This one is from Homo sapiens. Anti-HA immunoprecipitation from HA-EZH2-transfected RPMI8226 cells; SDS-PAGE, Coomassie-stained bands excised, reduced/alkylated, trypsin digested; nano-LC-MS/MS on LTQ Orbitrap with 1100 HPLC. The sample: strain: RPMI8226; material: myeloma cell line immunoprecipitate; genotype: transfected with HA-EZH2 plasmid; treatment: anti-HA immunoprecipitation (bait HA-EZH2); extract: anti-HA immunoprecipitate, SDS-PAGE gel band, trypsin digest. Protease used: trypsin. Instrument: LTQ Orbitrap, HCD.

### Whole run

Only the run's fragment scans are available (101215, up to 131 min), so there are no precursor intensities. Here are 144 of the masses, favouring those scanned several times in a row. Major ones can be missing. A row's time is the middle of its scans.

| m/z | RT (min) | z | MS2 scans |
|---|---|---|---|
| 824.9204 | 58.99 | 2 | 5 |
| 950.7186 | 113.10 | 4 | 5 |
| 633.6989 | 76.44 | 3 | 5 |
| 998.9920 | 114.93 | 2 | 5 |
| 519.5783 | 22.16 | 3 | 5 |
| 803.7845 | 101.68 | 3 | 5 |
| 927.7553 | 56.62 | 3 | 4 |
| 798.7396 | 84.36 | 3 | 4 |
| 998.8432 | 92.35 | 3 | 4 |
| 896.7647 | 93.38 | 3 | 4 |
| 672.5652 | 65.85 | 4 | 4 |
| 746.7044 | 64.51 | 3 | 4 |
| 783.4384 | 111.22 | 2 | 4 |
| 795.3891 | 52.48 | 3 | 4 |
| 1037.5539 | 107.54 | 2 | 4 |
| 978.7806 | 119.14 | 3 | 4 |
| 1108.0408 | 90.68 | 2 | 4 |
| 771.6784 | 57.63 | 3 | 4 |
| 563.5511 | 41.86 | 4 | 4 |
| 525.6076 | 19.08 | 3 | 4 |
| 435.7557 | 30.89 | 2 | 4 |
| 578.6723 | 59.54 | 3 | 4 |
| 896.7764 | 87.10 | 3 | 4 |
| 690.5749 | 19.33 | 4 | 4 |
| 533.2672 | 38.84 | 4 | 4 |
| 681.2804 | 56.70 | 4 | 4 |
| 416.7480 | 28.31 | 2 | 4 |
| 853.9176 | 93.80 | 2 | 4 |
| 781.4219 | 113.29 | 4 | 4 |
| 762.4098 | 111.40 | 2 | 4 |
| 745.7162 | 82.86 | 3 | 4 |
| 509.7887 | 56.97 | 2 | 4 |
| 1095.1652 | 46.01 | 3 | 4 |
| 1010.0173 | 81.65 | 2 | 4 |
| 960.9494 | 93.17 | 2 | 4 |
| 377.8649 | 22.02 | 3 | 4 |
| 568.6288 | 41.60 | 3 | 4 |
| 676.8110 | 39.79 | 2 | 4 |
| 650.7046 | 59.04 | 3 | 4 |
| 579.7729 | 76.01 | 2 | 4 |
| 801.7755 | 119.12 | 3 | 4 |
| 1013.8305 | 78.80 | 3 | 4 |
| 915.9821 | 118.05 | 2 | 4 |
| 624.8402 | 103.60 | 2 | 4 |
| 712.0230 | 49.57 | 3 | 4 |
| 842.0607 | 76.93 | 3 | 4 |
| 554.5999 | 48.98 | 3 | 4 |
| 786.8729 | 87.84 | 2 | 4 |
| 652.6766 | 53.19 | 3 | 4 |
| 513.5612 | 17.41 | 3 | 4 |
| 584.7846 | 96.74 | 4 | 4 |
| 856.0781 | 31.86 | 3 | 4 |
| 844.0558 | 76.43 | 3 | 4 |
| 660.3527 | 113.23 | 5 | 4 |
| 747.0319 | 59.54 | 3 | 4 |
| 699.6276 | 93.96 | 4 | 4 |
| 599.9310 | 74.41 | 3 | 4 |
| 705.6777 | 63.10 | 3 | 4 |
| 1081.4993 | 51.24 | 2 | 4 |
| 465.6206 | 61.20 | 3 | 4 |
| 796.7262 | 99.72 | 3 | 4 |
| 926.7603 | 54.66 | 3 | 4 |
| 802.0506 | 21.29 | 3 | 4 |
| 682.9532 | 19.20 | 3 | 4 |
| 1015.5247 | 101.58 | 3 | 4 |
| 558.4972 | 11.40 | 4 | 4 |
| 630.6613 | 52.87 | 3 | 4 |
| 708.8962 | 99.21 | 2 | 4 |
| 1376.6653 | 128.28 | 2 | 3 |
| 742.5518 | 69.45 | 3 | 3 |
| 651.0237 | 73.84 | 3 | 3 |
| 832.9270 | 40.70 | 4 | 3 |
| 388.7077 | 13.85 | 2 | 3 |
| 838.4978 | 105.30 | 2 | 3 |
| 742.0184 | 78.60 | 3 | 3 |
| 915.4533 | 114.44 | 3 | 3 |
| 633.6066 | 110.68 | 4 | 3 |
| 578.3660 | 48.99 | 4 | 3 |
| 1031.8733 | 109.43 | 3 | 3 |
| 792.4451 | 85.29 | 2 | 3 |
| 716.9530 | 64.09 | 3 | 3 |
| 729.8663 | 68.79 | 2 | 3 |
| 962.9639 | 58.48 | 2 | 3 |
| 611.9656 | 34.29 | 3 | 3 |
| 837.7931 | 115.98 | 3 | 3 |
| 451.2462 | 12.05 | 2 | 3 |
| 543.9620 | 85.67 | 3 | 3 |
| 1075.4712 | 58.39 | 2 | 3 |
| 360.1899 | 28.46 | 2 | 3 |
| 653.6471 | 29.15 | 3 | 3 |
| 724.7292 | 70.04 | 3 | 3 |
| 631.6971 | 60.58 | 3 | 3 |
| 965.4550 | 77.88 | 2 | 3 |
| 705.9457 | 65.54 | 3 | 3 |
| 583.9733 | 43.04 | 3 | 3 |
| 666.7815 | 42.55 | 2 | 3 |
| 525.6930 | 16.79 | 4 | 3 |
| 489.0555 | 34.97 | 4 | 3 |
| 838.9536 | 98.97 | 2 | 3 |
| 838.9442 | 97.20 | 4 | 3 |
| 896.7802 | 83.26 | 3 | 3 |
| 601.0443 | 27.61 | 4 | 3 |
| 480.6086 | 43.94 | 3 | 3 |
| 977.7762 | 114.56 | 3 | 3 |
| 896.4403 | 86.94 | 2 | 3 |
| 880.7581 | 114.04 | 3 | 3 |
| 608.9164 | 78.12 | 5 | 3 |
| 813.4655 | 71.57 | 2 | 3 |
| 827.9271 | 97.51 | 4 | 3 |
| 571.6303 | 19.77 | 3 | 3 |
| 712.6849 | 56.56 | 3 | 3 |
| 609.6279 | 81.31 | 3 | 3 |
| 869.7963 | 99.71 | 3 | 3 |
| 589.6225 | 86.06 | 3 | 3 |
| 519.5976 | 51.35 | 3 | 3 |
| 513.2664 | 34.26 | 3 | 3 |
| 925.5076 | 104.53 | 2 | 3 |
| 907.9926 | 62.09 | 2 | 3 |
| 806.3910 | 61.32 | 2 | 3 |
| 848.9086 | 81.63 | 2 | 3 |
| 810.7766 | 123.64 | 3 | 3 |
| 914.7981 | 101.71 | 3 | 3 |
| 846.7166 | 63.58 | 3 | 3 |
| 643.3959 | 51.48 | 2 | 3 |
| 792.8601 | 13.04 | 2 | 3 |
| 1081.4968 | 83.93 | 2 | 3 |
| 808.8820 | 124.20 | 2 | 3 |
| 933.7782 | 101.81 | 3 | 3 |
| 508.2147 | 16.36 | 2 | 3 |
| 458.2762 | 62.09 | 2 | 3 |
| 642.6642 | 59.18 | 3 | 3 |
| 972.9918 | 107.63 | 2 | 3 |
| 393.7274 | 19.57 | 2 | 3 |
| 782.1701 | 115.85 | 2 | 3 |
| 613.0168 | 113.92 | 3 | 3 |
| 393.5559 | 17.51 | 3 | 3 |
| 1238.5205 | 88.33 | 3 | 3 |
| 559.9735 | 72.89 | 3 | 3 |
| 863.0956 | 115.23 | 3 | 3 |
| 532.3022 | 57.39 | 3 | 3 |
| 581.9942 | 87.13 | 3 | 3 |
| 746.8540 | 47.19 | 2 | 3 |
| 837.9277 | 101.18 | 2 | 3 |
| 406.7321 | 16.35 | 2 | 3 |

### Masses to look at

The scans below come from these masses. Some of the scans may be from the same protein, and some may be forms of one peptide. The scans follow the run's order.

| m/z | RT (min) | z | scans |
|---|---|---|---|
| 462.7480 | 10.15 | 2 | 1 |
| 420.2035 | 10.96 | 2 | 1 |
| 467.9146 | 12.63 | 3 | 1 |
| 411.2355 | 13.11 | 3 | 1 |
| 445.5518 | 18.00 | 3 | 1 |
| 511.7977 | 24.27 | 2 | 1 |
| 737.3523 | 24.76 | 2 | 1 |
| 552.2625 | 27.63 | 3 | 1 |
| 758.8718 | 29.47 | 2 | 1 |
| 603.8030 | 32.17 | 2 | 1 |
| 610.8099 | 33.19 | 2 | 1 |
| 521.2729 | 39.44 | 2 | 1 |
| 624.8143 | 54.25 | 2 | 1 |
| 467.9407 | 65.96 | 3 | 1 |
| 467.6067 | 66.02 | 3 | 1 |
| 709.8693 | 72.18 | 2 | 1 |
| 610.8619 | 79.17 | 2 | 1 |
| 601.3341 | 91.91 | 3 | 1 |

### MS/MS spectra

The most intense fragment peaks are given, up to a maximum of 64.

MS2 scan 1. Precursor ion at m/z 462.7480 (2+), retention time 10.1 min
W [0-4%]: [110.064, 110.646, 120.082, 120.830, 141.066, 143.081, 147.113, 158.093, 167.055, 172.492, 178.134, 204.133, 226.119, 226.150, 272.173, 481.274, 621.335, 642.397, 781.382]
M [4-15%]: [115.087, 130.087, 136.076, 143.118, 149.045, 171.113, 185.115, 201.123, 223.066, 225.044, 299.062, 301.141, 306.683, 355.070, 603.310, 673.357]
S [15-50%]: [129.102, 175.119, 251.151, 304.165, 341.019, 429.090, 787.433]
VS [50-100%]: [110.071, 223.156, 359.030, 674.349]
Identified fragments: y1 +R = 175.119, y2 +E = 304.165, y5 +AVE = 603.310, y6 +A = 674.349, y7 +L = 787.433, b2 +HL = 251.151, b6 = 621.335, y1-NH3 = 158.093, a2 = 223.156, internal AA-CO = 115.087, internal AA = 143.081, internal AV-CO = 143.118, internal AV = 171.113, immonium H = 110.071
ID: HLAAVEER - likely

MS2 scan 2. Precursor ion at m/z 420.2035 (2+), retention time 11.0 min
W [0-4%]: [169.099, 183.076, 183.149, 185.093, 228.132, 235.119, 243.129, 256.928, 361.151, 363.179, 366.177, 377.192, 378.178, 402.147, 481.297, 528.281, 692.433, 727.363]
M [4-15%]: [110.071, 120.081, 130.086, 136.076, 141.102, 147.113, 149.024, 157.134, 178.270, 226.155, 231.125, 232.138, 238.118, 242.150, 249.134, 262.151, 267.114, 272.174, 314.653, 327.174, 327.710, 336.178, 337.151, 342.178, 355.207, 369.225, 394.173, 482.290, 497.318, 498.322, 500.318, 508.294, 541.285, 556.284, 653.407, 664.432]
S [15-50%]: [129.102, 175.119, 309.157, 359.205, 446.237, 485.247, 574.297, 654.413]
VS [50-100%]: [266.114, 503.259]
Identified fragments: y1 +R = 175.119, y2 +S = 262.151, y3 +P = 359.205, y4 +S = 446.237, y5 +G = 503.259, y6 +A = 574.297, y7++ +P = 336.178, b3 +[Gln->pyro-Glu]-QGP = 266.114, b4 +A = 337.151, b5 +G = 394.173, y3-NH3 = 342.178, y5-H2O = 485.247, y5-H2O++ = 243.129, y6-H2O = 556.284, y7-H2O++ = 327.174, a3 = 238.118, a4 = 309.157, a5 = 366.177, internal PA-CO = 141.102, internal PA = 169.099, internal SP = 185.093
ID: [Gln->pyro-Glu]-QGPAGSPSR - confident

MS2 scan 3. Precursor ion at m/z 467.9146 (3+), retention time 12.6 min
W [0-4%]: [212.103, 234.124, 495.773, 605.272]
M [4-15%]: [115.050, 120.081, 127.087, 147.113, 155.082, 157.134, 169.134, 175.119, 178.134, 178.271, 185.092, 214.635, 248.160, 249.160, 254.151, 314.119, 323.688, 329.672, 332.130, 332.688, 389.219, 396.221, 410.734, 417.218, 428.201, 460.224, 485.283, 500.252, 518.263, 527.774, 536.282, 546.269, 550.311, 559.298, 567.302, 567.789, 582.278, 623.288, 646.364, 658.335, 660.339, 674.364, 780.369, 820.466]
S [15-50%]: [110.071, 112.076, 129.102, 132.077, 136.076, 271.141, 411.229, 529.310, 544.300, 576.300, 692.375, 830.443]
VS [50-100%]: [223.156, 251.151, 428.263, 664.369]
Identified fragments: y1 +R = 175.119, y4 +PVG = 428.263, y4++ = 214.635, y5 +T = 529.310, y6 +Y = 692.375, y7 +K = 820.466, y7++ = 410.734, y9++ +SM[Oxidation] = 527.774, y10++ +P = 576.300, b2 +HL = 251.151, b5 +PSM[Oxidation] = 582.278, y4-NH3 = 411.229, y6-H2O = 674.364, y9-CH4SO++ = 495.773, y10-CH4SO++ = 544.300, y10-H2O++ = 567.302, y10-NH3++ = 567.789, b6-CH4SO = 646.364, a2 = 223.156, internal PS = 185.092, internal PVG = 254.151, internal PSM[Oxidation]-H2O = 314.119, internal PSM[Oxidation] = 332.130, internal PSM[Oxidation]K = 460.224, internal PSM[Oxidation]KY = 623.288, immonium H = 110.071, immonium Y = 136.076
ID: HLPSM[Oxidation]KYTPVGR - confident

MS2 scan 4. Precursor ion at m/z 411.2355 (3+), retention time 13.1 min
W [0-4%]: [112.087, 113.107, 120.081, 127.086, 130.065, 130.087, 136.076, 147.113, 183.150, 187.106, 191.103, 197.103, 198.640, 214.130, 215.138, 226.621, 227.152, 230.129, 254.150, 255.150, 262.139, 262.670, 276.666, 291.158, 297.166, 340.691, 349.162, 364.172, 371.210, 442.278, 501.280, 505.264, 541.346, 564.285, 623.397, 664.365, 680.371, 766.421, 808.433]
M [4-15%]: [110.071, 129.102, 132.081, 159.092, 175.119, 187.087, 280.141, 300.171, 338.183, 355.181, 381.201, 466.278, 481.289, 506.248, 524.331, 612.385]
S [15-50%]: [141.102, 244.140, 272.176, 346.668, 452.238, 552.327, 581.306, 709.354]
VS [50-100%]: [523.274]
Identified fragments: y1 +R = 175.119, y2 +Y = 338.183, y3 +K = 466.278, y4 +D = 581.306, y4++ = 291.158, y5 +V = 680.371, y5++ = 340.691, y7 +GA = 808.433, b2 +GR = 214.130, b5 +PLG = 481.289, b6 +A = 552.327, b6++ = 276.666, b8 +VD = 766.421, y9-NH3++ = 501.280, b2-NH3 = 197.103, a6 = 524.331, immonium R-NH3 = 112.087, immonium Y = 136.076
ID: GRPLGAVDKYR - confident

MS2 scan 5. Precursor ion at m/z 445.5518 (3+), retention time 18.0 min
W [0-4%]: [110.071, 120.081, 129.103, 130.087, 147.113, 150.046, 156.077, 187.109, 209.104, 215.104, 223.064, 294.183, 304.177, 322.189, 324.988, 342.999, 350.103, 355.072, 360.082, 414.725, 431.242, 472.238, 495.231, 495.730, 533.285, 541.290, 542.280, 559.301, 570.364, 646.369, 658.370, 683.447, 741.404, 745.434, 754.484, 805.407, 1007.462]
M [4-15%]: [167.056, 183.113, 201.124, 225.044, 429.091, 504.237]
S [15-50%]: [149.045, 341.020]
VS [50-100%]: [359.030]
Identified fragments: y1 +K = 147.113, y2 +F = 294.183, y3 +H = 431.242, y4 +Q = 559.301, y5 +V = 658.370, y6 +M[Oxidation] = 805.407, y8 +DS = 1007.462, y8++ = 504.237, y1-H2O = 129.103, y1-NH3 = 130.087, y4-H2O = 541.290, y4-NH3 = 542.280, y6-CH4SO = 741.404, y8-CH4SO++ = 472.238, y8-H2O++ = 495.231, a2 = 201.124, immonium H = 110.071, immonium F = 120.081, y8-H2O++ M+1 = 495.730
ID: EVVDSM[Oxidation]VQHFK - probable
Probably mixed in: HAIPNLVK, charge 2, m/z 446.27; its peaks: b2 = 209.104, b3 = 322.189, b5 = 533.285, y5 = 570.364, b6 = 646.369, y6 = 683.447, b7 = 745.434, y7 = 754.484

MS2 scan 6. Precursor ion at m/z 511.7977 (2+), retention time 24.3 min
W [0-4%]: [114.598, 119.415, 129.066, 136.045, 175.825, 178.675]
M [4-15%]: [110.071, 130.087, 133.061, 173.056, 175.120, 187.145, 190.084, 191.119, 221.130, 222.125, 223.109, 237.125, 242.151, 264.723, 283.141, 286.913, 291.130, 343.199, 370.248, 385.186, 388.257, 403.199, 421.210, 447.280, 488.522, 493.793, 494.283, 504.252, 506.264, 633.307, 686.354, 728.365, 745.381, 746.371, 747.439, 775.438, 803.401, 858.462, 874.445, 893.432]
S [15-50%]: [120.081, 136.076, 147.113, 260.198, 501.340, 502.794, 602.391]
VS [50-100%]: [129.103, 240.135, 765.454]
Identified fragments: y1 +K = 147.113, y2 +L = 260.198, y3 +Q = 388.257, y4 +L = 501.340, y5 +T = 602.391, y6 +Y = 765.454, y7++ +K = 447.280, b3 +EKY = 421.210, y1-H2O = 129.103, y1-NH3 = 130.087, y3-H2O = 370.248, y6-H2O = 747.439, b2-H2O = 240.135, b3-H2O = 403.199, b4-H2O = 504.252, b6-NH3 = 746.371, precursor-H2O++ = 502.794, internal LQ = 242.151, internal TLQ = 343.199, internal YTLQ = 506.264, immonium Y = 136.076
ID: EKYTLQLK - confident

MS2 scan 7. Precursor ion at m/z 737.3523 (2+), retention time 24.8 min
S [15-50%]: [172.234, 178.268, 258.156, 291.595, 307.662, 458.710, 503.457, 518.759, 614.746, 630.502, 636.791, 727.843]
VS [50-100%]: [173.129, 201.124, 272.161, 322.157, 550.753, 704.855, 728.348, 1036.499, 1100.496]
Identified fragments: y2 +M[Oxidation]R = 322.157, y7++ = 458.710, y9 +PS = 1100.496, y9++ = 550.753, y11++ +AT = 636.791, b2 +TV = 201.124, b3 +A = 272.161, y2-CH4SO = 258.156, y9-CH4SO = 1036.499, a2 = 173.129, precursor-CH4SO++ = 704.855, precursor-H2O++ = 727.843, precursor-H2O++ M+1 = 728.348
ID: TVATPSHGVWDM[Oxidation]R as its M+1 isotope - confident

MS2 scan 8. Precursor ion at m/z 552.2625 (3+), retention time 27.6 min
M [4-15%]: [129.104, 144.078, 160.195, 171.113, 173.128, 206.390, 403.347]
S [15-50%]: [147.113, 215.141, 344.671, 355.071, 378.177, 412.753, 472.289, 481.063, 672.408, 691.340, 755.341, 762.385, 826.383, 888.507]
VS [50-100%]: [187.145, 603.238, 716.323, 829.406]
Identified fragments: y1 +K = 147.113, y7 = 755.341, y7++ = 378.177, y8 +A = 826.383, b5 = 603.238, b6 +L = 716.323, b7 +L = 829.406, y1-H2O = 129.104, y8-CH4SO = 762.385
ID: DSRDELLASM[Oxidation]M[Oxidation]AGVK - probable

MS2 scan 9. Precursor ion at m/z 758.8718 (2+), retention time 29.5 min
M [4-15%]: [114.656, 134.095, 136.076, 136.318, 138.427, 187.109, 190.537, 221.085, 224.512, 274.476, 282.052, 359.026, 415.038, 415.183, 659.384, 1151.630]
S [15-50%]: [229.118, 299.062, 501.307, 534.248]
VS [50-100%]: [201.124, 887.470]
Identified fragments: y5 = 501.307, y7 +SA = 659.384, y9 +PM = 887.470, b2 +DI = 229.118, b4 +AD = 415.183, a2 = 201.124
ID: DIADSQPMSAPVASK - probable

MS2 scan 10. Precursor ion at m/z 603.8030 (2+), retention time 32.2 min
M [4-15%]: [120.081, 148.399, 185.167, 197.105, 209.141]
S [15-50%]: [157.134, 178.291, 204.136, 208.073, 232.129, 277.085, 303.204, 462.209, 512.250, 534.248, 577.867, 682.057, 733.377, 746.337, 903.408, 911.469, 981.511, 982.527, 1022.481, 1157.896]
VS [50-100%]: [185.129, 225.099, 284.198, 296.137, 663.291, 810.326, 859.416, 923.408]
Identified fragments: y4 = 534.248, y5 +E = 663.291, y6 +M[Oxidation] = 810.326, y7 +L = 923.408, y7++ = 462.209, y8 +V = 1022.481, b2 +LA = 185.129, b3 +V = 284.198, y7-CH4SO = 859.416, a2 = 157.134, internal M[Oxidation]E = 277.085
ID: LAVLM[Oxidation]EAQC[Carbamidomethyl]R - confident

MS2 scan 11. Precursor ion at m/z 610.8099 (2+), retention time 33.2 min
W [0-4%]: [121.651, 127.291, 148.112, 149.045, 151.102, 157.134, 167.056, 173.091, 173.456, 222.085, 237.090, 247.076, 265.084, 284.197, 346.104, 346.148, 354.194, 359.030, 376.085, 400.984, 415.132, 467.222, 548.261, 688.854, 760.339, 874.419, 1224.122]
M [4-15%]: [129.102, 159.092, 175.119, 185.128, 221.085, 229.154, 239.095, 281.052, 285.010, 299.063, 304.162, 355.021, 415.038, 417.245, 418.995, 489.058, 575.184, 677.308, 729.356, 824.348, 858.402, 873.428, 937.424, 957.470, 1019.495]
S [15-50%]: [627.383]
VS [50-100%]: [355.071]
Identified fragments: y1 +R = 175.119, y4 +AQC[Propionamide] = 548.261, y5 +E = 677.308, y6 +M[Oxidation] = 824.348, y7 +L = 937.424, b2 +LA = 185.128, b3 +V = 284.197, y6-CH4SO = 760.339, y7-CH4SO = 873.428, a2 = 157.134
ID: LAVLM[Oxidation]EAQC[Propionamide]R - possible

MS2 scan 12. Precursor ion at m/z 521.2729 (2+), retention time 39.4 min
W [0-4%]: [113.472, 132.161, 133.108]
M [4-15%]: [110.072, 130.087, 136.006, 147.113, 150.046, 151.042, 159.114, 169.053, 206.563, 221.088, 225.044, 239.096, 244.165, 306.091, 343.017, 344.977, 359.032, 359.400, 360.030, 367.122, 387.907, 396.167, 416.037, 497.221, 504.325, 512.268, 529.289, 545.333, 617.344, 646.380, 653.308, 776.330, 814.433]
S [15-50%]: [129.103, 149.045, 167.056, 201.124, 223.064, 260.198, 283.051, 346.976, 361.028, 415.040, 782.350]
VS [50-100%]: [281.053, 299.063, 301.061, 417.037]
Identified fragments: y1 +K = 147.113, y2 +I = 260.198, y5 +GVE = 545.333, y6 +T = 646.380, b3 +[Gln->pyro-Glu]-QFH = 396.167, b4 +T = 497.221, b6 +GV = 653.308, b7 +E = 782.350, y1-H2O = 129.103, y1-NH3 = 130.087, precursor-H2O++ = 512.268, immonium H = 110.072
ID: [Gln->pyro-Glu]-QFHTGVEIK - probable

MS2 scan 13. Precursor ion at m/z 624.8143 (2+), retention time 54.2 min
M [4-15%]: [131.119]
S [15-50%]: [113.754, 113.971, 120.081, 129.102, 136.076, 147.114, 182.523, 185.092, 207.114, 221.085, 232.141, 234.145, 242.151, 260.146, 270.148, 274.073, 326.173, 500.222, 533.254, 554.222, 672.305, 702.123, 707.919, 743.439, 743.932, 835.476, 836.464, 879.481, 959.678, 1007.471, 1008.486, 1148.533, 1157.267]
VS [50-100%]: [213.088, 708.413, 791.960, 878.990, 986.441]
Identified fragments: no assignments
ID: none found

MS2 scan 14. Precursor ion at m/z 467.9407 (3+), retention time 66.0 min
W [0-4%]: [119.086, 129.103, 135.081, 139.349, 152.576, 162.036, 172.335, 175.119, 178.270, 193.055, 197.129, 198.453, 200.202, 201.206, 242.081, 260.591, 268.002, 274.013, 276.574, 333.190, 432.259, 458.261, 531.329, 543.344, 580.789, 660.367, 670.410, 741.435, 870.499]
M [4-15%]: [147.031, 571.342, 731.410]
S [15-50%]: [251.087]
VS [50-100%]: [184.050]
Identified fragments: y1 +R = 175.119, y3 +SA = 333.190, y4 +V = 432.259, y5 +V = 531.329, y6 +E = 660.367, y7 +A = 731.410, b4 = 458.261, b5 +I = 571.342, b6 +V = 670.410, b8 +AE = 870.499, a5 = 543.344
ID: RLGMIVAEVVSAR as its M+1 isotope - confident

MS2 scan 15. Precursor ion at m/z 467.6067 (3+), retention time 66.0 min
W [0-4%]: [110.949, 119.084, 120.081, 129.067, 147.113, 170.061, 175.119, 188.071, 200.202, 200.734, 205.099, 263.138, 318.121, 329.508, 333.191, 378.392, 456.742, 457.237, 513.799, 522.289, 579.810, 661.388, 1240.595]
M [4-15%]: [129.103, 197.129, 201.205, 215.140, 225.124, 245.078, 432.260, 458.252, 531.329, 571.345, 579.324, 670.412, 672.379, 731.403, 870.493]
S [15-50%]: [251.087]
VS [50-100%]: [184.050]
Identified fragments: y1 +R = 175.119, y3 +SA = 333.191, y4 +V = 432.260, y5 +V = 531.329, y7 +AE = 731.403, b4 = 458.252, b5 +I = 571.345, b6 +V = 670.412, b8 +AE = 870.493
ID: RLGMIVAEVVSAR - confident

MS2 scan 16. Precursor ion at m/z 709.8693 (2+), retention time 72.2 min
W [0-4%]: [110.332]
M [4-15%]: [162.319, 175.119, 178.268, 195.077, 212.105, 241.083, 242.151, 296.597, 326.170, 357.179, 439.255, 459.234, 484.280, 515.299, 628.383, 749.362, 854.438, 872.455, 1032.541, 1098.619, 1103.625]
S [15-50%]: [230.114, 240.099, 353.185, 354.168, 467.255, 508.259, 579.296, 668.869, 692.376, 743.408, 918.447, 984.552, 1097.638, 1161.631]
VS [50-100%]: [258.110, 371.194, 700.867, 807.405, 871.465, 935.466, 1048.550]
Identified fragments: y1 +R = 175.119, y4 +SM[Oxidation]V = 508.259, y5 +A = 579.296, y6 +L = 692.376, y7 +D = 807.405, y8 +Q = 935.466, y9 +I = 1048.550, y10 +I = 1161.631, b2 +QE = 258.110, b3 +I = 371.194, b4 +I = 484.280, y5-CH4SO = 515.299, y6-CH4SO = 628.383, y7-CH4SO = 743.408, y8-CH4SO = 871.465, y8-NH3 = 918.447, y8-H2O++ = 459.234, y9-CH4SO = 984.552, y10-CH4SO = 1097.638, b2-H2O = 240.099, b2-NH3 = 241.083, b3-H2O = 353.185, b3-NH3 = 354.168, b4-NH3 = 467.255, a2 = 230.114, precursor-H2O++ = 700.867, internal IQ = 242.151, internal IQD = 357.179
ID: QEIIQDLASM[Oxidation]VR - confident

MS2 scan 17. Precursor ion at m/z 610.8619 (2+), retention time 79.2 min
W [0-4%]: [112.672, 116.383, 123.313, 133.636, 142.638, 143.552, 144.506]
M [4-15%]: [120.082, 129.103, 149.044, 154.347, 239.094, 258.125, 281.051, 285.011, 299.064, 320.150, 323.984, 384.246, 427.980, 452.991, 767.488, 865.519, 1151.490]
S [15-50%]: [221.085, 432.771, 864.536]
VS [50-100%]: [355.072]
Identified fragments: y7 = 767.488, y7++ = 384.246, y8 +P = 864.536, y8++ = 432.771, b2 +AW = 258.125
ID: AWVPPLTPALR - probable

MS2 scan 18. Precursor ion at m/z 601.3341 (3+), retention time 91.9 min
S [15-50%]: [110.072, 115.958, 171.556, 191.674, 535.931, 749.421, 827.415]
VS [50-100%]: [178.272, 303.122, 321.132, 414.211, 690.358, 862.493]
Identified fragments: y6 = 749.421, y7 +I = 862.493, b7 = 690.358, b8 +H = 827.415, b8++ = 414.211, immonium H = 110.072
ID: TAGLVM[Oxidation]THLILKDM[Oxidation]VK - probable

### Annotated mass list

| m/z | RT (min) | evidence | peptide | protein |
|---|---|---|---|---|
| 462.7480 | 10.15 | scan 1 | HLAAVEER (uncertain) | SMARCC1 (or a close relative), if the peptide is right |
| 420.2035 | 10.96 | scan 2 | [Gln->pyro-Glu]-QGPAGSPSR | TELO2 |
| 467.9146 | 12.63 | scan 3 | HLPSM[Oxidation]KYTPVGR | AGO3 |
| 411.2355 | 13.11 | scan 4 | GRPLGAVDKYR | SIX4 |
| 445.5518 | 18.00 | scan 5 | EVVDSM[Oxidation]VQHFK | AGO3 |
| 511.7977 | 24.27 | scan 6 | EKYTLQLK | AGO3 |
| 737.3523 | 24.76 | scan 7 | TVATPSHGVWDM[Oxidation]R as its M+1 isotope | AGO3 |
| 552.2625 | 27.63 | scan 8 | DSRDELLASM[Oxidation]M[Oxidation]AGVK | TELO2 |
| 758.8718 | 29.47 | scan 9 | DIADSQPMSAPVASK | SIX4 |
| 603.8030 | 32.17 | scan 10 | LAVLM[Oxidation]EAQC[Carbamidomethyl]R | TELO2 |
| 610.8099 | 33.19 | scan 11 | LAVLM[Oxidation]EAQC[Propionamide]R (only a guess) | TELO2, if the peptide is right |
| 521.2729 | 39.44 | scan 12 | [Gln->pyro-Glu]-QFHTGVEIK | AGO3 |
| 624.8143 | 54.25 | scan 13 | unassigned | - |
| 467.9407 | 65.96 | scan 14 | RLGMIVAEVVSAR as its M+1 isotope | TELO2 |
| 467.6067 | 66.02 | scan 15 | RLGMIVAEVVSAR | TELO2 |
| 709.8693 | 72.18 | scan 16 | QEIIQDLASM[Oxidation]VR | AGO3 |
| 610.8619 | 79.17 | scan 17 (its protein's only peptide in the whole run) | AWVPPLTPALR | PROSER3 (rests on one peptide) |
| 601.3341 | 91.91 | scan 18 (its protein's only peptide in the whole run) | TAGLVM[Oxidation]THLILKDM[Oxidation]VK | NCAPD2 (rests on one peptide) |

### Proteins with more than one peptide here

- Scans 2, 8, 10, 14 and 15: 4 peptides of Telomere length regulation protein TEL2 homolog (TELO2, Q9Y4R8). These scans cover residues 133-142, 378-392, 404-416 and 683-691 of its 837 residues. Scan 11 may belong here too.
- Scans 3, 5, 6, 7, 12 and 16: 6 peptides of Protein argonaute-3 (AGO3, Q9H9G7). These scans cover residues 65-75, 169-180, 315-322, 427-439, 442-450 and 637-648 of its 860 residues.
- Scans 4 and 9: 2 peptides of Homeobox protein SIX4 (SIX4, Q9UIU6). These scans cover residues 199-209 and 636-650 of its 781 residues.